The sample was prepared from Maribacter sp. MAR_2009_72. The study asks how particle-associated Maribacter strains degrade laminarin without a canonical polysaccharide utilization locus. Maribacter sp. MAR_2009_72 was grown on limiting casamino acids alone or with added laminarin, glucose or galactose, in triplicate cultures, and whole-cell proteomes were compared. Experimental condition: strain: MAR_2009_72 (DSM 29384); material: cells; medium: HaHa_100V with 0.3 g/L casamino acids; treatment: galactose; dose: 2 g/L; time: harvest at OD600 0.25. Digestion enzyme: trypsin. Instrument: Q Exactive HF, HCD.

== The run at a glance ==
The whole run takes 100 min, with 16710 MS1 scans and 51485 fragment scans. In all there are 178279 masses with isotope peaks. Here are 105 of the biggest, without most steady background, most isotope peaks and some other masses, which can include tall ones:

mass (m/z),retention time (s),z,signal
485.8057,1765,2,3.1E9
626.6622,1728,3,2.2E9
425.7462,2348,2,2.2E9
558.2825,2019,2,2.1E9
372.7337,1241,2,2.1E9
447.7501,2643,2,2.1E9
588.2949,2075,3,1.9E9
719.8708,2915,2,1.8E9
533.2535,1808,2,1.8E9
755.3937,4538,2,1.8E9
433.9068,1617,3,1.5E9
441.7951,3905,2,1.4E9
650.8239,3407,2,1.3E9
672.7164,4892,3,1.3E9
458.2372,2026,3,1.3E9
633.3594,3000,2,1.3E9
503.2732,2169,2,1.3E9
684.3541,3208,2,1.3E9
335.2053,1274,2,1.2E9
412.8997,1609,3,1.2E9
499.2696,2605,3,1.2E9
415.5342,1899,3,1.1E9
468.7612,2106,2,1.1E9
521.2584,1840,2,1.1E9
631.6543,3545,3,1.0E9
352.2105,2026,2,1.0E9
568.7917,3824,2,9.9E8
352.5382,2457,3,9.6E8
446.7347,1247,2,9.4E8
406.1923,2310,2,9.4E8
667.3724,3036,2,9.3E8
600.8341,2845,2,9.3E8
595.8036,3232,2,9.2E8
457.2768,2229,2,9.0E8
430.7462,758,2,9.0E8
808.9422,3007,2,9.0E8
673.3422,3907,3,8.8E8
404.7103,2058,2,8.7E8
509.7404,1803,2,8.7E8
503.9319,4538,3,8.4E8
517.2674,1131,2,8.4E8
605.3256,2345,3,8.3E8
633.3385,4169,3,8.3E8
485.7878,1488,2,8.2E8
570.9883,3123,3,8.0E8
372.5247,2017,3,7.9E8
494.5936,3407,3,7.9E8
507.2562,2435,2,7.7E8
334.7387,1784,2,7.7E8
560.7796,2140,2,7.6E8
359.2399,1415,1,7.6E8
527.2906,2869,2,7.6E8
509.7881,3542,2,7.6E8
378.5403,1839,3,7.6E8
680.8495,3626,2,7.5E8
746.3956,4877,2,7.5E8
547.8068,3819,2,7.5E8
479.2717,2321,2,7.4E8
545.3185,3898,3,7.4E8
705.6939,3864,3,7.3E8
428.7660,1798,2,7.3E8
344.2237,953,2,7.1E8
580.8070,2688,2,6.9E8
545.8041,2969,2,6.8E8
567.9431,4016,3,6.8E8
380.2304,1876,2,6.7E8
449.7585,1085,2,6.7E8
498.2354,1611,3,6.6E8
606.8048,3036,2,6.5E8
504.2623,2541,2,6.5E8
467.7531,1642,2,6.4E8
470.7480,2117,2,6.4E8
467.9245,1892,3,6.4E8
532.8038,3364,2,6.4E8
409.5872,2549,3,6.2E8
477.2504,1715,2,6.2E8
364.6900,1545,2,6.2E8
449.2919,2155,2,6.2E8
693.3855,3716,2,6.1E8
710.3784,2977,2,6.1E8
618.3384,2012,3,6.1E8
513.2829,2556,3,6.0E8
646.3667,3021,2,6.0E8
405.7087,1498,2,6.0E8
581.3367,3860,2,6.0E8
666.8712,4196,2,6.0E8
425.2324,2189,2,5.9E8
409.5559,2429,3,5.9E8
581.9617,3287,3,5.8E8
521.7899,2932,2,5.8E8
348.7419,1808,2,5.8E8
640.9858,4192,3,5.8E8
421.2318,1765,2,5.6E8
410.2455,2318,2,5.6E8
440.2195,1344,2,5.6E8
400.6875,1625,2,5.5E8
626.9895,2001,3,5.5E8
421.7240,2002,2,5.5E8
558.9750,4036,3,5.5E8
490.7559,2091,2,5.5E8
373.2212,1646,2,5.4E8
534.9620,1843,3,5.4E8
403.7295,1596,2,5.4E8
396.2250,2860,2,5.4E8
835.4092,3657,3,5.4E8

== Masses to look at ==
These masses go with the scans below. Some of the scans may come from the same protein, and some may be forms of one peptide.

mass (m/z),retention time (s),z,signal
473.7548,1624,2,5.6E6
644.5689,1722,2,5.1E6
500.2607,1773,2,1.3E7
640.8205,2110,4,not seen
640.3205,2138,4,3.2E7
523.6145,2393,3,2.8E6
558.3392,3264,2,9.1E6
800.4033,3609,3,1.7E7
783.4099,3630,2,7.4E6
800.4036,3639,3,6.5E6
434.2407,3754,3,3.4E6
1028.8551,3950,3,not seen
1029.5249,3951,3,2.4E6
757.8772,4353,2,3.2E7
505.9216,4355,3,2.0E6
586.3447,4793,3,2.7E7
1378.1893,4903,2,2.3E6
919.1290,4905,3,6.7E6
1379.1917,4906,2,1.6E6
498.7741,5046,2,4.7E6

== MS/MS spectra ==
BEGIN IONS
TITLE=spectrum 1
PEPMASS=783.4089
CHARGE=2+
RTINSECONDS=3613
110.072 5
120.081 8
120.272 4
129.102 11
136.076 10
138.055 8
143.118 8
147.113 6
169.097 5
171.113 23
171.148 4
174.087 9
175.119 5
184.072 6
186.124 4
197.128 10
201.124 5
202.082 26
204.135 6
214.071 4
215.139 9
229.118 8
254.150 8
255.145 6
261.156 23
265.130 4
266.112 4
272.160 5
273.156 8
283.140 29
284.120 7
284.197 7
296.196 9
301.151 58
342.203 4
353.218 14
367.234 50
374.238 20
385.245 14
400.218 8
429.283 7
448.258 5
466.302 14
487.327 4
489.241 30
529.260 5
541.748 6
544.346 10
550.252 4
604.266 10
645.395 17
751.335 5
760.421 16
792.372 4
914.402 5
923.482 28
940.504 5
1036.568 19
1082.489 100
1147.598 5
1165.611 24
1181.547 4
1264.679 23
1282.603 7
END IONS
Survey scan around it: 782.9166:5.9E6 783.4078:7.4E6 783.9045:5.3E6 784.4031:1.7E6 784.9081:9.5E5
Plausible peptides:
- NSVVELYDTGIIGGK at M+1: 90%
Matched peaks: 129.102 (y1-H2O), 136.076 (immonium Y), 143.118 (internal GI-CO), 147.113 (y1), 171.113 (internal GI), 174.087 (a2), 184.072 (b2-H2O), 186.124 (y2-H2O), 201.124 (internal VE-CO), 202.082 (b2), 204.135 (y2), 229.118 (internal VE), 254.150 (internal TGI-H2O), 261.156 (y3), 272.160 (internal TGI), 273.156 (a3), 283.140 (b3-H2O), 284.197 (internal GII), 301.151 (b3), 342.203 (internal VEL), 374.238 (y4), 385.245 (internal TGII), 400.218 (b4), 487.327 (y5), 529.260 (b5), 544.346 (y6), 645.395 (y7), 760.421 (y8), 923.482 (y9), 1036.568 (y10), 1147.598 (y11-H2O), 1165.611 (y11), 1264.679 (y12)

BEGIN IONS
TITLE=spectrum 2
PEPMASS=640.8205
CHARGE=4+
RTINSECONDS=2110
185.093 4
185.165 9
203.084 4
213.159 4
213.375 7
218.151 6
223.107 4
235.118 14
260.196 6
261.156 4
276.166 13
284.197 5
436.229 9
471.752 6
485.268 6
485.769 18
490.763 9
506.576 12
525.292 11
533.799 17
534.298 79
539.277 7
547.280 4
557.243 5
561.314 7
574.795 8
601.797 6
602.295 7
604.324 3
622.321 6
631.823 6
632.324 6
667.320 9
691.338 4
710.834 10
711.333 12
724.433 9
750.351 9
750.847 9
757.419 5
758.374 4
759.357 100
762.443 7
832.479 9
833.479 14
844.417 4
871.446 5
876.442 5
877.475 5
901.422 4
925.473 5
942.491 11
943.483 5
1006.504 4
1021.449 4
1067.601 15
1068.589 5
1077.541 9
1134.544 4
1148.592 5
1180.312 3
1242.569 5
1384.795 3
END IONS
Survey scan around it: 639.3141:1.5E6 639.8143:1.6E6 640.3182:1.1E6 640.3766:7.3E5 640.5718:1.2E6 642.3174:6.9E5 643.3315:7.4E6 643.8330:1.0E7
Plausible peptides:
- ITKEDAVNAVPSMGTPTGGNRGETR at M+2: 90%
Matched peaks: 223.107 (y4-NH3++), 276.166 (y2), 436.229 (b8++), 471.752 (b9++), 506.576 (y15+++), 601.797 (y12++), 602.295 (y12++ 13C), 604.324 (b12-H2O++), 667.320 (y13++), 710.834 (y14++), 711.333 (y14++ 13C), 750.351 (y15-H2O++), 750.847 (y15-NH3++), 757.419 (b7), 759.357 (y15++), 844.417 (y17++), 871.446 (b8), 876.442 (b18-H2O++), 901.422 (y18++), 925.473 (b9-NH3), 942.491 (b9), 1077.541 (b22++)

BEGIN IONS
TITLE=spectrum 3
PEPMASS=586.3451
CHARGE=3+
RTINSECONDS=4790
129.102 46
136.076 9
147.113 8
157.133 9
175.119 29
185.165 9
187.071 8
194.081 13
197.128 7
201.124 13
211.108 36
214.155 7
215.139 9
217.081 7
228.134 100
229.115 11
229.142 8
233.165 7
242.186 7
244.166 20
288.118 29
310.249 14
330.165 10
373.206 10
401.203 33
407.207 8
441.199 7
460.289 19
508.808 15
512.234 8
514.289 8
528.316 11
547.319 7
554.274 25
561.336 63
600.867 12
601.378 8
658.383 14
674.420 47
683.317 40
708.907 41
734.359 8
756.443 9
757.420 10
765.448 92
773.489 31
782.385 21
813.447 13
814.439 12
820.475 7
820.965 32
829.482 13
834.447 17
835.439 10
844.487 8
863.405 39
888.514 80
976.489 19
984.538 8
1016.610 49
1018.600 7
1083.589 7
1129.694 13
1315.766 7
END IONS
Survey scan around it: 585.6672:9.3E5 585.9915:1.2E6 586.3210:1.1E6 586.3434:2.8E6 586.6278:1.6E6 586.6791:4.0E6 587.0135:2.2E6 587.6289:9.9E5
Plausible peptides:
- VQITDALKDVITSVVR: 99%
Matched peaks: 175.119 (y1), 187.071 (internal DA), 197.128 (internal IT-H2O), 211.108 (b2-NH3), 215.139 (internal IT), 217.081 (internal TD), 228.134 (b2), 242.186 (internal LK), 288.118 (internal TDA), 330.165 (internal ITD), 401.203 (internal ITDA), 460.289 (y4), 508.808 (y9++), 561.336 (y5), 600.867 (y11++), 658.383 (y12++), 674.420 (y6), 708.907 (y13++), 756.443 (y14-H2O++), 765.448 (y14++), 773.489 (y7), 820.475 (y15-H2O++), 820.965 (y15-NH3++), 829.482 (y15++), 888.514 (y8), 984.538 (b9), 1016.610 (y9), 1129.694 (y10), 1315.766 (y12)
Likely co-fragmented peptide: ERPFFGELVEFMTR/3 at m/z 586.63, with 407.207 (y3), 554.274 (y4), 683.317 (y5), 734.359 (b6), 782.385 (y6), 863.405 (b7), 976.489 (b8)

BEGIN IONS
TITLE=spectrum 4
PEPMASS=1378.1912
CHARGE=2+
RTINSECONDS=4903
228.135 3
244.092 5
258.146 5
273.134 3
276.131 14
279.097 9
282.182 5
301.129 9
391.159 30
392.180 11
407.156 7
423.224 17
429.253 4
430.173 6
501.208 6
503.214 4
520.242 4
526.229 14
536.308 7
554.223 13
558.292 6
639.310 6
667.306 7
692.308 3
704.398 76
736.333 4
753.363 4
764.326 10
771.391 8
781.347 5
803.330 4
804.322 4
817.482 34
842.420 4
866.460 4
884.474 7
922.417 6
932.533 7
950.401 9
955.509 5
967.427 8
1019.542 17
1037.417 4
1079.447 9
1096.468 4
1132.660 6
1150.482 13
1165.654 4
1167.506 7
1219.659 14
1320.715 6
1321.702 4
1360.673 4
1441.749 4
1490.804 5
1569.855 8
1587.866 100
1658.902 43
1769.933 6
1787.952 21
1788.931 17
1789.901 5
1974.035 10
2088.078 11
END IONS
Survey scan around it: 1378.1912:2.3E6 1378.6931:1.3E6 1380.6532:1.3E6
Plausible peptides:
- FQDYINWEAPIGTSLSDLPALFEK at M+1: 99%
Matched peaks: 228.135 (internal IN), 244.092 (internal QD), 258.146 (y2-H2O), 273.134 (internal NW-CO), 276.131 (b2), 279.097 (internal DY), 282.182 (internal API), 301.129 (internal NW), 391.159 (b3), 392.180 (internal DYI), 407.156 (internal QDY), 423.224 (y3), 429.253 (internal PALF), 430.173 (internal NWE), 501.208 (internal NWEA), 520.242 (internal QDYI), 526.229 (a4), 536.308 (y4), 554.223 (b4), 558.292 (internal PALFE), 639.310 (a5), 667.306 (b5), 704.398 (y6), 764.326 (b6-NH3), 781.347 (b6), 817.482 (y7), 950.401 (b7-NH3), 967.427 (b7), 1019.542 (y9), 1079.447 (b8-NH3), 1096.468 (b8), 1150.482 (b9-NH3), 1167.506 (b9), 1219.659 (y11), 1320.715 (y12), 1360.673 (y13-NH3), 1490.804 (y14), 1569.855 (y15-H2O), 1587.866 (y15), 1658.902 (y16), 1769.933 (y17-H2O), 1787.952 (y17), 1974.035 (y18), 2088.078 (y19)

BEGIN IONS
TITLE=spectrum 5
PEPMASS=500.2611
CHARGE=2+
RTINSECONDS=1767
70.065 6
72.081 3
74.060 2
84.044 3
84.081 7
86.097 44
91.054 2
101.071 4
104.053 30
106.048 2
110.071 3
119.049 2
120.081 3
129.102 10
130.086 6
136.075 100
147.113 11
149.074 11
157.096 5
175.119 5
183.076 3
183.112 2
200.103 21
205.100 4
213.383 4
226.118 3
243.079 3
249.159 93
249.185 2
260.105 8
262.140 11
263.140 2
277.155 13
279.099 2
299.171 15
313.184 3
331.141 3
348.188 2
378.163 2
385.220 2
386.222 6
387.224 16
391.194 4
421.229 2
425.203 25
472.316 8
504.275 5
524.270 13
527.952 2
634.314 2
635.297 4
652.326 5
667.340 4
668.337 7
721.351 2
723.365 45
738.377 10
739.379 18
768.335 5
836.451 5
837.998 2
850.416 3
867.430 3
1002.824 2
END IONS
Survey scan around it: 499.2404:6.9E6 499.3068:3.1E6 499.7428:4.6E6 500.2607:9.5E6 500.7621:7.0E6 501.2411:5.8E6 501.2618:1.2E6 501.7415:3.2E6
Plausible peptides:
- YIAQVYDK: 99%
Matched peaks: 72.081 (immonium V), 84.044 (immonium Q-NH3), 84.081 (immonium K-NH3), 86.097 (immonium L/I), 101.071 (immonium Q), 129.102 (y1-H2O), 130.086 (y1-NH3), 136.075 (immonium Y), 147.113 (y1), 200.103 (internal AQ), 249.159 (a2), 262.140 (y2), 263.140 (internal VY), 277.155 (b2), 279.099 (internal YD), 299.171 (internal AQV), 313.184 (internal IAQ), 348.188 (b3), 378.163 (internal VYD), 425.203 (y3), 524.270 (y4), 634.314 (y5-H2O), 635.297 (y5-NH3), 652.326 (y5), 721.351 (b6-NH3), 723.365 (y6), 738.377 (b6), 836.451 (y7)
Likely co-fragmented peptide: MQAYLSER/2 at m/z 499.24, with 175.119 (y1), 260.105 (b2), 331.141 (b3), 391.194 (y3), 504.275 (y4), 667.340 (y5)

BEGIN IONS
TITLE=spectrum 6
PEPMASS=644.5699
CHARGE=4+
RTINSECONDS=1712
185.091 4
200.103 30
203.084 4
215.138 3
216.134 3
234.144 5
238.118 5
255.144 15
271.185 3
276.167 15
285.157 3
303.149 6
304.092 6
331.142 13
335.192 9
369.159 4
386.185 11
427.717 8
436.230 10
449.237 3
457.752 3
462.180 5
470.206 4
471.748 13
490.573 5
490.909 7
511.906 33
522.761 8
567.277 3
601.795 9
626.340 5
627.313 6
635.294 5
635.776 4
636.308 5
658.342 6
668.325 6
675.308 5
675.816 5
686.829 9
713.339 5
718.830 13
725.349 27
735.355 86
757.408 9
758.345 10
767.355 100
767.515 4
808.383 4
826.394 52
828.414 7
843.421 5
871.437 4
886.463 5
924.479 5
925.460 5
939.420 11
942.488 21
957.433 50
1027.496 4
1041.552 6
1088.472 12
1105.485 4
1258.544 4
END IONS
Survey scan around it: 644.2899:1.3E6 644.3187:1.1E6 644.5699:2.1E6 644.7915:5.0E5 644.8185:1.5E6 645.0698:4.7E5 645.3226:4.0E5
Plausible peptides:
- ITKEDAVNAVPSM(ox)GTPTGGNRGETR at M+1: 90%
Matched peaks: 185.091 (internal PS), 215.138 (b2), 276.167 (y2), 285.157 (internal AVN), 427.717 (b8-NH3++), 436.230 (b8++), 471.748 (b9++), 511.906 (y15+++), 522.761 (y10++), 601.795 (y12++), 658.342 (b6), 675.308 (y13++), 686.829 (y14-CH4SO++), 718.830 (y14++), 735.355 (y15-CH4SO++), 757.408 (b7), 758.345 (y15-H2O++), 767.355 (y15++), 808.383 (y16-NH3++), 828.414 (y8-H2O), 924.479 (b9-H2O), 925.460 (b9-NH3), 942.488 (b9), 1027.496 (y10-NH3), 1041.552 (b10)

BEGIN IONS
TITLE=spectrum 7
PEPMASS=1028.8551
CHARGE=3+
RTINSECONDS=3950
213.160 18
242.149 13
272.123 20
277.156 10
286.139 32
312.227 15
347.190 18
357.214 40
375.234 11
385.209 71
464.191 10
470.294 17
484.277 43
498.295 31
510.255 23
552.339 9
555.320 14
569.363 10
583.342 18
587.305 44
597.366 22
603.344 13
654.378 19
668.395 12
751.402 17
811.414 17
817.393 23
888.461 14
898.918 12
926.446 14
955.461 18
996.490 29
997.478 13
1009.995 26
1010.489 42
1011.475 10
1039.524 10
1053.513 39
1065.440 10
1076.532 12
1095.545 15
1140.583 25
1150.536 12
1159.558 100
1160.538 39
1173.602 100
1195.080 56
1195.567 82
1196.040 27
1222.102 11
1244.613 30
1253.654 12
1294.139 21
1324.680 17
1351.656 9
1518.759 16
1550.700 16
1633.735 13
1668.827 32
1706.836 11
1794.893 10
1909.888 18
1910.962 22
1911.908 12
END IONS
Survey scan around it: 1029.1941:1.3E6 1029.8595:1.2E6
Plausible peptides:
- IGDVIVVAPDSPQSGMGHAITLDSTLYAEK: 99%
Matched peaks: 272.123 (internal GDV), 286.139 (b3), 312.227 (internal VIV), 347.190 (y3), 357.214 (a4), 385.209 (b4), 470.294 (a5), 498.295 (b5), 510.255 (y4), 569.363 (a6), 597.366 (b6), 811.414 (y7), 926.446 (y8), 1009.995 (y19++), 1010.489 (y19++ 13C), 1039.524 (y9), 1053.513 (y20++), 1140.583 (y10), 1150.536 (y22-H2O++), 1159.558 (y22++), 1195.080 (y23++), 1244.613 (y24++), 1253.654 (y11), 1294.139 (y25++), 1324.680 (y12), 1518.759 (y14), 1706.836 (y16)

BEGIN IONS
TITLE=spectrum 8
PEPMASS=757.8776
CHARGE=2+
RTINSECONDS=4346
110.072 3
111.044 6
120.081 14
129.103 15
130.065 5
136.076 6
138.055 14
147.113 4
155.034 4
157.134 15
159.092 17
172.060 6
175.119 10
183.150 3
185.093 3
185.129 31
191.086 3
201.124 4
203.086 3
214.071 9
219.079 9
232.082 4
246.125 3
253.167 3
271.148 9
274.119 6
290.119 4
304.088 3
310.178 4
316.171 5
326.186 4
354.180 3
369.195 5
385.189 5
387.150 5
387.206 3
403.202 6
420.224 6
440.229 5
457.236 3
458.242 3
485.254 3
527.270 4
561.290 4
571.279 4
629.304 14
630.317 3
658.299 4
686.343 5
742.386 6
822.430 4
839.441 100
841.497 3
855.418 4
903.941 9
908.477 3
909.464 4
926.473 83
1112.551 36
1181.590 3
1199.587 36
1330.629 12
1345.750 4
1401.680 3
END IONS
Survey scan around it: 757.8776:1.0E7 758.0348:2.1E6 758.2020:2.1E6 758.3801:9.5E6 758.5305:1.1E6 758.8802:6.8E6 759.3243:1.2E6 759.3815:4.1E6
Plausible peptides:
- LAMSWSPLGSYFR: 99%
Matched peaks: 120.081 (immonium F), 136.076 (immonium Y), 157.134 (a2), 159.092 (immonium W), 175.119 (y1), 185.093 (internal SP), 185.129 (b2), 191.086 (internal MS-CO), 203.086 (internal AM), 219.079 (internal MS), 246.125 (internal SW-CO), 274.119 (internal SW), 290.119 (internal AMS), 316.171 (b3), 385.189 (b4-H2O), 403.202 (b4), 420.224 (y7++), 485.254 (y3), 629.304 (y5), 658.299 (b6-H2O), 742.386 (y6), 839.441 (y7), 926.473 (y8), 1112.551 (y9), 1199.587 (y10), 1330.629 (y11)

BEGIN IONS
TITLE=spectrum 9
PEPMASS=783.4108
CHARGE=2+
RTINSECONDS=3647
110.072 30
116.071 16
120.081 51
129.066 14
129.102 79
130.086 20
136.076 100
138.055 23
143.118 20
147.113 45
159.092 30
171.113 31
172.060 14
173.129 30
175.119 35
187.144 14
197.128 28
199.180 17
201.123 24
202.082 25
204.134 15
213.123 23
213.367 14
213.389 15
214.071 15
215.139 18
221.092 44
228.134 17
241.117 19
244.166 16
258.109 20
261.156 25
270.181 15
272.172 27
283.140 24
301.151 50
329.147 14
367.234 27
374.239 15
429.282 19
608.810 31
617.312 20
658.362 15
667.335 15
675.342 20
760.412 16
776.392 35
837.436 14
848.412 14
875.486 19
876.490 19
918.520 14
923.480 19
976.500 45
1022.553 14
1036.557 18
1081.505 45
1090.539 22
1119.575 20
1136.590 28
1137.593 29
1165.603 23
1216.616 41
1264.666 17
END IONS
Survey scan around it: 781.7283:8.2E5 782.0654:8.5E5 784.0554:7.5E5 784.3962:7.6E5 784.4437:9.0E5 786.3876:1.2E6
Plausible peptides:
- NSVVELYDTGIIGGK at M+1: 99%
Matched peaks: 129.102 (y1-H2O), 130.086 (y1-NH3), 136.076 (immonium Y), 147.113 (y1), 202.082 (b2), 204.134 (y2), 228.134 (internal IGG), 261.156 (y3), 283.140 (b3-H2O), 301.151 (b3), 374.239 (y4), 760.412 (y8), 923.480 (y9), 1036.557 (y10), 1165.603 (y11), 1264.666 (y12)

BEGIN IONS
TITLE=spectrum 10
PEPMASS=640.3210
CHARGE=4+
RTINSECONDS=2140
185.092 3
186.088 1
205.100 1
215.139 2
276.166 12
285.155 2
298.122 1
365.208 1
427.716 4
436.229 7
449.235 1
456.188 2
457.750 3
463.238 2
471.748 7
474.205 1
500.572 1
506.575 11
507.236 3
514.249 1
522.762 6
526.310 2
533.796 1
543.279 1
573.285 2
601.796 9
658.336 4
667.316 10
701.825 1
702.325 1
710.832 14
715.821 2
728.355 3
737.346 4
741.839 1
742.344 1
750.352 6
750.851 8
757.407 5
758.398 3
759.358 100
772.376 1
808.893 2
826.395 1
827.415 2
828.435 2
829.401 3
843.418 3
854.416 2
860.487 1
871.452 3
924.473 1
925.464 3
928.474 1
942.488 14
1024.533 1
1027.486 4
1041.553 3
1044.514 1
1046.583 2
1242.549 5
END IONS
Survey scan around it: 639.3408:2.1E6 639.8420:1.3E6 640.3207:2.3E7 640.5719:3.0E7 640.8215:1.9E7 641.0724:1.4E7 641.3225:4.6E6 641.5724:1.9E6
Plausible peptides:
- ITKEDAVNAVPSMGTPTGGNRGETR: 99%
Matched peaks: 185.092 (internal PS), 186.088 (internal NA), 215.139 (b2), 276.166 (y2), 285.155 (internal AVN), 427.716 (b8-NH3++), 436.229 (b8++), 463.238 (b9-NH3++), 471.748 (b9++), 506.575 (y15+++), 514.249 (y10-NH3++), 522.762 (y10++), 573.285 (y11++), 601.796 (y12++), 658.336 (b6), 667.316 (y13++), 701.825 (y14-H2O++), 702.325 (y14-NH3++), 710.832 (y14++), 750.352 (y15-H2O++), 750.851 (y15-NH3++), 757.407 (b7), 759.358 (y15++), 772.376 (y7-NH3), 808.893 (y16++), 854.416 (b8-NH3), 871.452 (b8), 924.473 (b9-H2O), 925.464 (b9-NH3), 942.488 (b9), 1024.533 (b10-NH3), 1027.486 (y10-NH3), 1041.553 (b10), 1044.514 (y10)

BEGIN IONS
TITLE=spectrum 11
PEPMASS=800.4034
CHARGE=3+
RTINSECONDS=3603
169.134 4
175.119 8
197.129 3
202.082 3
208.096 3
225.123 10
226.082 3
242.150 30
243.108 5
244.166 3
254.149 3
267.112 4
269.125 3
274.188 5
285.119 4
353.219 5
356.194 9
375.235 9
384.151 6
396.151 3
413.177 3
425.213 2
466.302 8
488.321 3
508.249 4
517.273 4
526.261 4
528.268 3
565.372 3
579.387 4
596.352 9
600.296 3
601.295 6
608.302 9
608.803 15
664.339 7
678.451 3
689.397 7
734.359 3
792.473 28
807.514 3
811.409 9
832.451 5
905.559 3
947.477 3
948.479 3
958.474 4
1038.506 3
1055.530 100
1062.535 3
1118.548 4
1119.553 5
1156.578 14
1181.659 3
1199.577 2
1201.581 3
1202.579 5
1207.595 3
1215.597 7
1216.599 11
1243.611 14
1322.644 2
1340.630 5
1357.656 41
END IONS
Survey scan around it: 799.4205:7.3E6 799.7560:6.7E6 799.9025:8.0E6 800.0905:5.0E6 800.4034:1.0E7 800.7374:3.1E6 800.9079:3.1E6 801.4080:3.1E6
Plausible peptides:
- SASAWDN(deam)GKFSNEVIPVPVPQR: 30%
- SASAWDNGKFSN(deam)EVIPVPVPQR: 5%
Matched peaks, taking the likeliest candidate: 175.119 (y1), 596.352 (y5), 792.473 (y7), 905.559 (y8), 1156.578 (y21++)

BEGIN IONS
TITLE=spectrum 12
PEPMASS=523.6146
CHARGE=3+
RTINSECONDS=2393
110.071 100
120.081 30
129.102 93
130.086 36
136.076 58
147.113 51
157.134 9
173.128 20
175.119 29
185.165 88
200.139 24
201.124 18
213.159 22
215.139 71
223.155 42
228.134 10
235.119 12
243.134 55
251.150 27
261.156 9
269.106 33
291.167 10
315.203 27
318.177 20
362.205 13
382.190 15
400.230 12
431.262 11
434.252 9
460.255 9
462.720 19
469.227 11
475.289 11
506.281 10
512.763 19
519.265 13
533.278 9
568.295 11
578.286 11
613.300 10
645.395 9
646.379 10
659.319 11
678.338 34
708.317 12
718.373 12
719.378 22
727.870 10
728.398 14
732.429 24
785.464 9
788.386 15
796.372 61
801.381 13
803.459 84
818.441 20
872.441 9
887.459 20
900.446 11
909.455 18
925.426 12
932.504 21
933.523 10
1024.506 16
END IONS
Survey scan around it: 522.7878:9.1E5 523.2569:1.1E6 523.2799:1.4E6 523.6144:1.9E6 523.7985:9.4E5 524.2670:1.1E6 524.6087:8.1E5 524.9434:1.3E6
Plausible peptides:
- LVSLMHVNNEIGNK at M+1: 99%
Matched peaks: 110.071 (immonium H), 129.102 (y1-H2O), 130.086 (y1-NH3), 147.113 (y1), 185.165 (a2), 213.159 (b2), 261.156 (y2), 318.177 (y3), 382.190 (internal LMH), 431.262 (y4), 512.763 (y9++), 578.286 (y10++), 678.338 (y12++), 727.870 (y13++), 788.386 (y7), 887.459 (y8), 1024.506 (y9)

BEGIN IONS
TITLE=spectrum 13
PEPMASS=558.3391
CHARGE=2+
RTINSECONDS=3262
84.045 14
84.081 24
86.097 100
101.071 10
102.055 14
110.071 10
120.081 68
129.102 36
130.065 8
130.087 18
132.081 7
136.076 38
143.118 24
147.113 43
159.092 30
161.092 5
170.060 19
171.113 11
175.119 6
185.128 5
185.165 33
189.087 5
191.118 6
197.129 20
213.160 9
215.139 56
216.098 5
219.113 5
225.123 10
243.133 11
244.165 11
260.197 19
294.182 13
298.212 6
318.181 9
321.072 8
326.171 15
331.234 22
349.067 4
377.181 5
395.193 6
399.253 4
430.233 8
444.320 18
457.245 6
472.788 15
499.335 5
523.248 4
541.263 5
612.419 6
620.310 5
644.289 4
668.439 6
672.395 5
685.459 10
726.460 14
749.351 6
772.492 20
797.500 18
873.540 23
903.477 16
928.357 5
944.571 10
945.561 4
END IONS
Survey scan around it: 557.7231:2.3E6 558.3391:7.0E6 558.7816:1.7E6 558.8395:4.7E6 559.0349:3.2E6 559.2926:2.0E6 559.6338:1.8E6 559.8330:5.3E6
Plausible peptides:
- ELTSQILALK: 98%
Matched peaks: 84.045 (immonium E-H2O), 84.081 (immonium K-NH3), 86.097 (immonium L/I), 101.071 (immonium Q), 102.055 (a1), 129.102 (y1-H2O), 130.087 (y1-NH3), 147.113 (y1), 215.139 (a2), 225.123 (b2-H2O), 243.133 (b2), 260.197 (y2), 298.212 (internal ILA), 326.171 (b3-H2O), 331.234 (y3), 430.233 (internal LTSQ), 444.320 (y4), 541.263 (b5-H2O), 668.439 (y6-NH3), 685.459 (y6), 772.492 (y7), 873.540 (y8)

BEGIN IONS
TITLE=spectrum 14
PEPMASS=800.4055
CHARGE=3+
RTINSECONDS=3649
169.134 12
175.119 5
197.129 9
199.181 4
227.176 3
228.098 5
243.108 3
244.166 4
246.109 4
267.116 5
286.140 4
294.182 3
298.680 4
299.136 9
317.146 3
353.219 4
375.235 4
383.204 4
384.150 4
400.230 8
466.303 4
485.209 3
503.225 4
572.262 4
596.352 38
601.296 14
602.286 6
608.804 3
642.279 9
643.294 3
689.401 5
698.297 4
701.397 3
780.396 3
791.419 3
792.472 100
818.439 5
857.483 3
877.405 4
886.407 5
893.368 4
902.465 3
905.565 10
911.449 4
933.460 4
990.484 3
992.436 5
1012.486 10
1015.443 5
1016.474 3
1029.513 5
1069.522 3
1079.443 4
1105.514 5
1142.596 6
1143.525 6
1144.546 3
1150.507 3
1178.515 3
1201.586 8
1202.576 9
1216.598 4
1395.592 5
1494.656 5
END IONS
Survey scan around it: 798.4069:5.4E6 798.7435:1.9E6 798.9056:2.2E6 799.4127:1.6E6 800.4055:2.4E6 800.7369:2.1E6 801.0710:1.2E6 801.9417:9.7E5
Plausible peptides:
- SASAWDN(deam)GKFSNEVIPVPVPQR: 70%
- SASAWDNGKFSN(deam)EVIPVPVPQR: 10%
Matched peaks, taking the likeliest candidate: 169.134 (internal PV-CO), 175.119 (y1), 197.129 (internal PV), 228.098 (b3-H2O), 246.109 (b3), 294.182 (internal PVP), 298.680 (y5++), 299.136 (b4-H2O), 317.146 (b4), 383.204 (y3-NH3), 400.230 (y3), 485.209 (b5-H2O), 503.225 (b5), 596.352 (y5), 698.297 (b13++), 792.472 (y7), 905.565 (y8), 1395.592 (b13), 1494.656 (b14)

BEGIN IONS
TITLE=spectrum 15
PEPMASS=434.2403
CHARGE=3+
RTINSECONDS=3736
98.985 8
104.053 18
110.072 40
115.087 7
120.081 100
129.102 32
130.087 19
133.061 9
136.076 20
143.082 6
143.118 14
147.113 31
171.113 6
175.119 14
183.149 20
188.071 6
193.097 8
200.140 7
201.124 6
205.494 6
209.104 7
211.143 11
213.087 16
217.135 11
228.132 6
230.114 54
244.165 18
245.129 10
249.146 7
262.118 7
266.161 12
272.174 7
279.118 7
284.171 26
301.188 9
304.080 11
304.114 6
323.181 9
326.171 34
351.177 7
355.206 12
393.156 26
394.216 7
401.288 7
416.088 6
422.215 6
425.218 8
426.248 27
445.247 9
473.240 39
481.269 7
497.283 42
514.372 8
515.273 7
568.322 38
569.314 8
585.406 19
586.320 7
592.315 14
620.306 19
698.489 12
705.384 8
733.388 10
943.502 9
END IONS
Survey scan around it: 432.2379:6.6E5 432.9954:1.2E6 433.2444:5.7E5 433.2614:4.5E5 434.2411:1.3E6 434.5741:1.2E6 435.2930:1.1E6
Plausible peptides:
- FPIDFLAAAAHK: 99%
Matched peaks: 110.072 (immonium H), 115.087 (internal AA-CO), 120.081 (immonium F), 129.102 (y1-H2O), 130.087 (y1-NH3), 143.082 (internal AA), 147.113 (y1), 183.149 (internal PI-CO), 209.104 (internal AH), 211.143 (internal PI), 217.135 (a2), 245.129 (b2), 249.146 (y5++), 266.161 (y2-H2O), 284.171 (y2), 326.171 (internal PID), 351.177 (internal AAAH), 355.206 (y3), 426.248 (y4), 445.247 (a4), 473.240 (b4), 497.283 (y5), 568.322 (y6), 586.320 (internal PIDFL), 592.315 (a5), 620.306 (b5), 733.388 (b6), 943.502 (y9)

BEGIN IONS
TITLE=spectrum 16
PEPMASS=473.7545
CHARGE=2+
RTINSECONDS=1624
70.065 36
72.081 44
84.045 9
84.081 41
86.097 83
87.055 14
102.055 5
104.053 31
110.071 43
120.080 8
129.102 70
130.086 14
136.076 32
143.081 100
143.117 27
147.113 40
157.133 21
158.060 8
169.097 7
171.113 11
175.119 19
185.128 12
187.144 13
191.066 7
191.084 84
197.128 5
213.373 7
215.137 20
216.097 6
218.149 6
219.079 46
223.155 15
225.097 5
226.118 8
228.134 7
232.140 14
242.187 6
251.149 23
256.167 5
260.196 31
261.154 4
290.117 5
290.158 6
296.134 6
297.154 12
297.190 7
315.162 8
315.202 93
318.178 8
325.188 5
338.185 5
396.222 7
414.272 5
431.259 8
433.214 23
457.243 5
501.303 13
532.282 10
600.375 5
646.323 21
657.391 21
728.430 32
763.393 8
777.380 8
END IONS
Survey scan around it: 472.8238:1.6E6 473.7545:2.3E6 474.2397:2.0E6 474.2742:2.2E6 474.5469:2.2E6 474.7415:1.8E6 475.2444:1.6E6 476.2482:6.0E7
Plausible peptides:
- SMAGVSVPAK: 99%
Matched peaks: 70.065 (immonium P), 72.081 (immonium V), 84.081 (immonium K-NH3), 104.053 (immonium M), 129.102 (y1-H2O), 130.086 (y1-NH3), 147.113 (y1), 191.084 (a2), 218.149 (y2), 219.079 (b2), 228.134 (internal AGV), 290.117 (b3), 297.190 (y3-H2O), 315.202 (y3), 414.272 (y4), 501.303 (y5), 600.375 (y6), 657.391 (y7), 728.430 (y8)

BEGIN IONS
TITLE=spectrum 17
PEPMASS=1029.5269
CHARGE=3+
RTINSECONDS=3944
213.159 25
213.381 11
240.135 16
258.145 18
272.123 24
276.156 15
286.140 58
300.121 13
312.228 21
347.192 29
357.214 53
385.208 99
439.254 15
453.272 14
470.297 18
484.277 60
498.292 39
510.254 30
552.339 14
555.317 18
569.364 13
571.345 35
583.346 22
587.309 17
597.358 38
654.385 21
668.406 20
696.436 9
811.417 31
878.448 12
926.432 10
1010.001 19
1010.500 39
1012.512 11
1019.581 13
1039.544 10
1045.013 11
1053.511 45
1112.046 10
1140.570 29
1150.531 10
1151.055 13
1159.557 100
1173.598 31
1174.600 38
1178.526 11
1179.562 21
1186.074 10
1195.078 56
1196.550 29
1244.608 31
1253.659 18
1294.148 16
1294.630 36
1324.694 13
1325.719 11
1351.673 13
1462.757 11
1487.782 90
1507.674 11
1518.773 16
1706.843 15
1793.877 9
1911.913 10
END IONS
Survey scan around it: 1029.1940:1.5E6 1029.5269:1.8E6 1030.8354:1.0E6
Plausible peptides:
- IGDVIVVAPDSPQSGMGHAITLDSTLYAEK at M+2: 99%
Matched peaks: 213.159 (internal VI), 258.145 (a3), 272.123 (internal GDV), 276.156 (y2), 286.140 (b3), 300.121 (internal PDS), 312.228 (internal VIV), 347.192 (y3), 357.214 (a4), 385.208 (b4), 470.297 (a5), 498.292 (b5), 510.254 (y4), 569.364 (a6), 597.358 (b6), 696.436 (b7), 811.417 (y7), 926.432 (y8), 1010.001 (y19++), 1010.500 (y19++ 13C), 1039.544 (y9), 1045.013 (y20-NH3++), 1053.511 (y20++), 1140.570 (y10), 1150.531 (y22-H2O++), 1151.055 (y22-NH3++), 1159.557 (y22++), 1186.074 (y23-H2O++), 1195.078 (y23++), 1244.608 (y24++), 1253.659 (y11), 1294.148 (y25++), 1324.694 (y12), 1518.773 (y14), 1706.843 (y16), 1793.877 (y17)

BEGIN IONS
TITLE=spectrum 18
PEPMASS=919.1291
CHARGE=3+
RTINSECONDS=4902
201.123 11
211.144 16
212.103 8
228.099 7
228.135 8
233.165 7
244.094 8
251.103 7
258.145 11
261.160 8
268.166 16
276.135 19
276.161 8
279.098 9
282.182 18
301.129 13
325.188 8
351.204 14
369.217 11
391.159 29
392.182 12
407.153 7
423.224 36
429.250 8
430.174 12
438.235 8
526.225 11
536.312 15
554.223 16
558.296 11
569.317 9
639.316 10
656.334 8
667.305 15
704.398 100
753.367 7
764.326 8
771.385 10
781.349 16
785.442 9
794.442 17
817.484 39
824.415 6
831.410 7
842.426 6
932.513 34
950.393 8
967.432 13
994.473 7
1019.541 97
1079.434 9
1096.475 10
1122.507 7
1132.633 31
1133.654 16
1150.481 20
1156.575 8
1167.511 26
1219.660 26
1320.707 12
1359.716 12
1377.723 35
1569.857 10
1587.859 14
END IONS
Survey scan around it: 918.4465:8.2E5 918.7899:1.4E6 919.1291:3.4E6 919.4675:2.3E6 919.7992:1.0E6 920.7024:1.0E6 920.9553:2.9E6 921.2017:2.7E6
Plausible peptides:
- FQDYINWEAPIGTSLSDLPALFEK at M+1: 99%
Matched peaks: 201.123 (internal SL), 211.144 (internal PI), 228.135 (internal IN), 233.165 (internal LF-CO), 244.094 (internal QD), 251.103 (internal DY-CO), 258.145 (y2-H2O), 261.160 (internal LF), 268.166 (internal PIG), 276.135 (b2), 276.161 (y2), 279.098 (internal DY), 282.182 (internal API), 301.129 (internal NW), 391.159 (b3), 392.182 (internal DYI), 407.153 (internal QDY), 423.224 (y3), 429.250 (internal PALF), 430.174 (internal NWE), 536.312 (y4), 554.223 (b4), 558.296 (y10-NH3++), 639.316 (a5), 667.305 (b5), 704.398 (y6), 764.326 (b6-NH3), 781.349 (b6), 785.442 (y15-H2O++), 794.442 (y15++), 817.484 (y7), 932.513 (y8), 950.393 (b7-NH3), 967.432 (b7), 1019.541 (y9), 1079.434 (b8-NH3), 1096.475 (b8), 1132.633 (y10), 1150.481 (b9-NH3), 1167.511 (b9), 1219.660 (y11), 1320.707 (y12), 1359.716 (y13-H2O), 1377.723 (y13), 1569.857 (y15-H2O), 1587.859 (y15)

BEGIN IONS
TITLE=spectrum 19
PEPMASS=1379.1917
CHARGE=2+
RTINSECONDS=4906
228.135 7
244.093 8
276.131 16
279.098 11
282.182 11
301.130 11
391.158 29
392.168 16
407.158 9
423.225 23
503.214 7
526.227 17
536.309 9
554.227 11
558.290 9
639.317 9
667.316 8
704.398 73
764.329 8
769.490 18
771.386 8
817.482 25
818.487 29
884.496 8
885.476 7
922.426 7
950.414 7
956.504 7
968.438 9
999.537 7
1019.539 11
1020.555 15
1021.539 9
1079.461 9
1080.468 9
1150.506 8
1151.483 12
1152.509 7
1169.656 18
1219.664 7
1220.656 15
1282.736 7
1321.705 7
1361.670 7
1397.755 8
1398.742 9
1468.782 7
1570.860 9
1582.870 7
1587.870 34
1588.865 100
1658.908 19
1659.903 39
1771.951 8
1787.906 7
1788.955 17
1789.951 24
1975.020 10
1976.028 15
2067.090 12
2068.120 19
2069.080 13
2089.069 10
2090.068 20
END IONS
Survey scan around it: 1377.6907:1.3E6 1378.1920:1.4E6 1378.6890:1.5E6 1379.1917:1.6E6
Plausible peptides:
- FQDYINWEAPIGTSLSDLPALFEK at M+3: 60%
- FQDYIN(deam)WEAPIGTSLSDLPALFEK at M+2: 40%
Matched peaks, taking the likeliest candidate: 276.131 (b2), 282.182 (internal API), 391.158 (b3), 407.158 (internal QDY), 423.225 (y3), 526.227 (a4), 536.309 (y4), 554.227 (b4), 558.290 (internal PALFE), 639.317 (a5), 667.316 (b5), 704.398 (y6), 764.329 (b6-NH3), 817.482 (y7), 818.487 (y7 13C), 885.476 (y17-H2O++), 950.414 (b7-NH3), 1019.539 (y9), 1079.461 (b8-NH3), 1080.468 (b8-NH3 13C), 1219.664 (y11), 1570.860 (y15-NH3), 1587.870 (y15), 1588.865 (y15 13C), 1658.908 (y16), 1659.903 (y16 13C)

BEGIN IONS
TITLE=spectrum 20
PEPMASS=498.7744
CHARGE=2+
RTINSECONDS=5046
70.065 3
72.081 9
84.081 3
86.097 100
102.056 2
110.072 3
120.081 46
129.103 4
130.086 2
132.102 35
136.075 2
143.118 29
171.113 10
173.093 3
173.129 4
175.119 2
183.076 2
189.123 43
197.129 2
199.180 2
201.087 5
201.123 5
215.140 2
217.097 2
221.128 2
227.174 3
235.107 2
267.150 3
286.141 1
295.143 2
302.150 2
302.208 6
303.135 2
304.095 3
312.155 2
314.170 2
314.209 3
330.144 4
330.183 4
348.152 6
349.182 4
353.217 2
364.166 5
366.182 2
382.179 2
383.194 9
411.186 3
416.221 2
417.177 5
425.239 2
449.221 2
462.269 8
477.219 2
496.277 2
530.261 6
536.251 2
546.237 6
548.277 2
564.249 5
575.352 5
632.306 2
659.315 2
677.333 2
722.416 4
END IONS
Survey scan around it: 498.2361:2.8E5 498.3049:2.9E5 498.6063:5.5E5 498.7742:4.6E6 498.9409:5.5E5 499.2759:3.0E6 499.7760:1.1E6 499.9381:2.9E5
Plausible peptides:
- EAFFSILGL: 98%
Matched peaks: 86.097 (immonium L/I), 102.056 (a1), 120.081 (immonium F), 132.102 (y1), 171.113 (y2-H2O), 173.093 (a2), 173.129 (internal SI-CO), 183.076 (b2-H2O), 189.123 (y2), 199.180 (internal IL-CO), 201.087 (b2), 201.123 (internal SI), 217.097 (internal FS-H2O), 227.174 (internal IL), 235.107 (internal FS), 267.150 (internal FF-CO), 295.143 (internal FF), 302.208 (y3), 314.209 (internal SIL), 330.144 (b3-H2O), 348.152 (b3), 364.166 (internal FFS-H2O), 366.182 (internal AFF), 382.179 (internal FFS), 564.249 (b5-H2O), 677.333 (b6-H2O)

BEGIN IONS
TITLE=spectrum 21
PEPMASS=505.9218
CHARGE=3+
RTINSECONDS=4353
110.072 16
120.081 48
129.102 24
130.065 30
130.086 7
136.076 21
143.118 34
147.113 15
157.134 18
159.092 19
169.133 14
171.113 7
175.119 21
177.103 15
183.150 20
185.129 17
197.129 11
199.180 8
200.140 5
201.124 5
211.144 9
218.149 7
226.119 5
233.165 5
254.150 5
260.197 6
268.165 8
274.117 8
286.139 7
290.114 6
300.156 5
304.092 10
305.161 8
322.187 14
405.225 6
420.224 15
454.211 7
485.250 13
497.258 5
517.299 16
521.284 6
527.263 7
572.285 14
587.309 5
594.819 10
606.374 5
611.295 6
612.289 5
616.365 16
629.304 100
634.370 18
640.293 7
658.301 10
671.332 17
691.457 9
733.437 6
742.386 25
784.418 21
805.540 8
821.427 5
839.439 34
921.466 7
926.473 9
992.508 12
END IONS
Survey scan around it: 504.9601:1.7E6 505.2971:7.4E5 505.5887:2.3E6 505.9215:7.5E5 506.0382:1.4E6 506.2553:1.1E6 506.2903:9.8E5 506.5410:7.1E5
Plausible peptides:
- LAMSWSPLGSYFR at M+1: 99%
Matched peaks: 120.081 (immonium F), 136.076 (immonium Y), 143.118 (internal LG-CO), 157.134 (a2), 159.092 (immonium W), 171.113 (internal LG), 175.119 (y1), 183.150 (internal PL-CO), 185.129 (b2), 211.144 (internal PL), 268.165 (internal PLG), 274.117 (internal SW), 305.161 (y2-NH3), 322.187 (y2), 420.224 (y7++), 485.250 (y3), 572.285 (y4), 611.295 (y5-H2O), 629.304 (y5), 658.301 (b6-H2O), 742.386 (y6), 821.427 (y7-H2O), 839.439 (y7), 926.473 (y8)

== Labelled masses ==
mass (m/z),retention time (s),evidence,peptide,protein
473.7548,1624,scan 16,SMAGVSVPAK,-
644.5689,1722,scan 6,ITKEDAVNAVPSM(ox)GTPTGGNRGETR at M+1,-
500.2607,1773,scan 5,YIAQVYDK,-
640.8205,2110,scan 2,ITKEDAVNAVPSMGTPTGGNRGETR at M+2,-
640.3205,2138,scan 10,ITKEDAVNAVPSMGTPTGGNRGETR,-
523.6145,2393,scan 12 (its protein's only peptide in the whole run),LVSLMHVNNEIGNK at M+1,cysteine desulfurase (A0ABY0UJW4) (rests on one peptide)
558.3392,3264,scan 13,ELTSQILALK,-
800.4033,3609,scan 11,SASAWDN(deam)GKFSNEVIPVPVPQR (only a guess),-
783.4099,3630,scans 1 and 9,NSVVELYDTGIIGGK at M+1,-
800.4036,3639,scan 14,SASAWDN(deam)GKFSNEVIPVPVPQR (uncertain),-
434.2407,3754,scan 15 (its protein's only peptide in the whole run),FPIDFLAAAAHK,cysteine desulfurase (A0ABY0UJW4) (rests on one peptide)
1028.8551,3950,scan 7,IGDVIVVAPDSPQSGMGHAITLDSTLYAEK,-
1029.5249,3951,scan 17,IGDVIVVAPDSPQSGMGHAITLDSTLYAEK at M+2,-
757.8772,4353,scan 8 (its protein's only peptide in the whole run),LAMSWSPLGSYFR,Predicted oxidoreductase (A0ABY0UYP1) (rests on one peptide)
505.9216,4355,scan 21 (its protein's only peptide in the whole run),LAMSWSPLGSYFR at M+1,Predicted oxidoreductase (A0ABY0UYP1) (rests on one peptide)
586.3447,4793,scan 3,VQITDALKDVITSVVR,-
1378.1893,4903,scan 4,FQDYINWEAPIGTSLSDLPALFEK at M+1,-
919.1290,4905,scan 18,FQDYINWEAPIGTSLSDLPALFEK at M+1,-
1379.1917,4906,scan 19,FQDYINWEAPIGTSLSDLPALFEK at M+3 (uncertain),-
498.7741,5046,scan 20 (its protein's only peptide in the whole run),EAFFSILGL,"DNA-binding response regulator, LytR/AlgR family (A0ABY0U403) (rests on one peptide)"

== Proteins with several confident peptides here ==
- Scans 12 and 15: 2 peptides of cysteine desulfurase (SAMN05192545_2073, A0ABY0UJW4, Maribacter dokdonensis). These scans cover residues 143-156 and 191-202 of its 381 residues.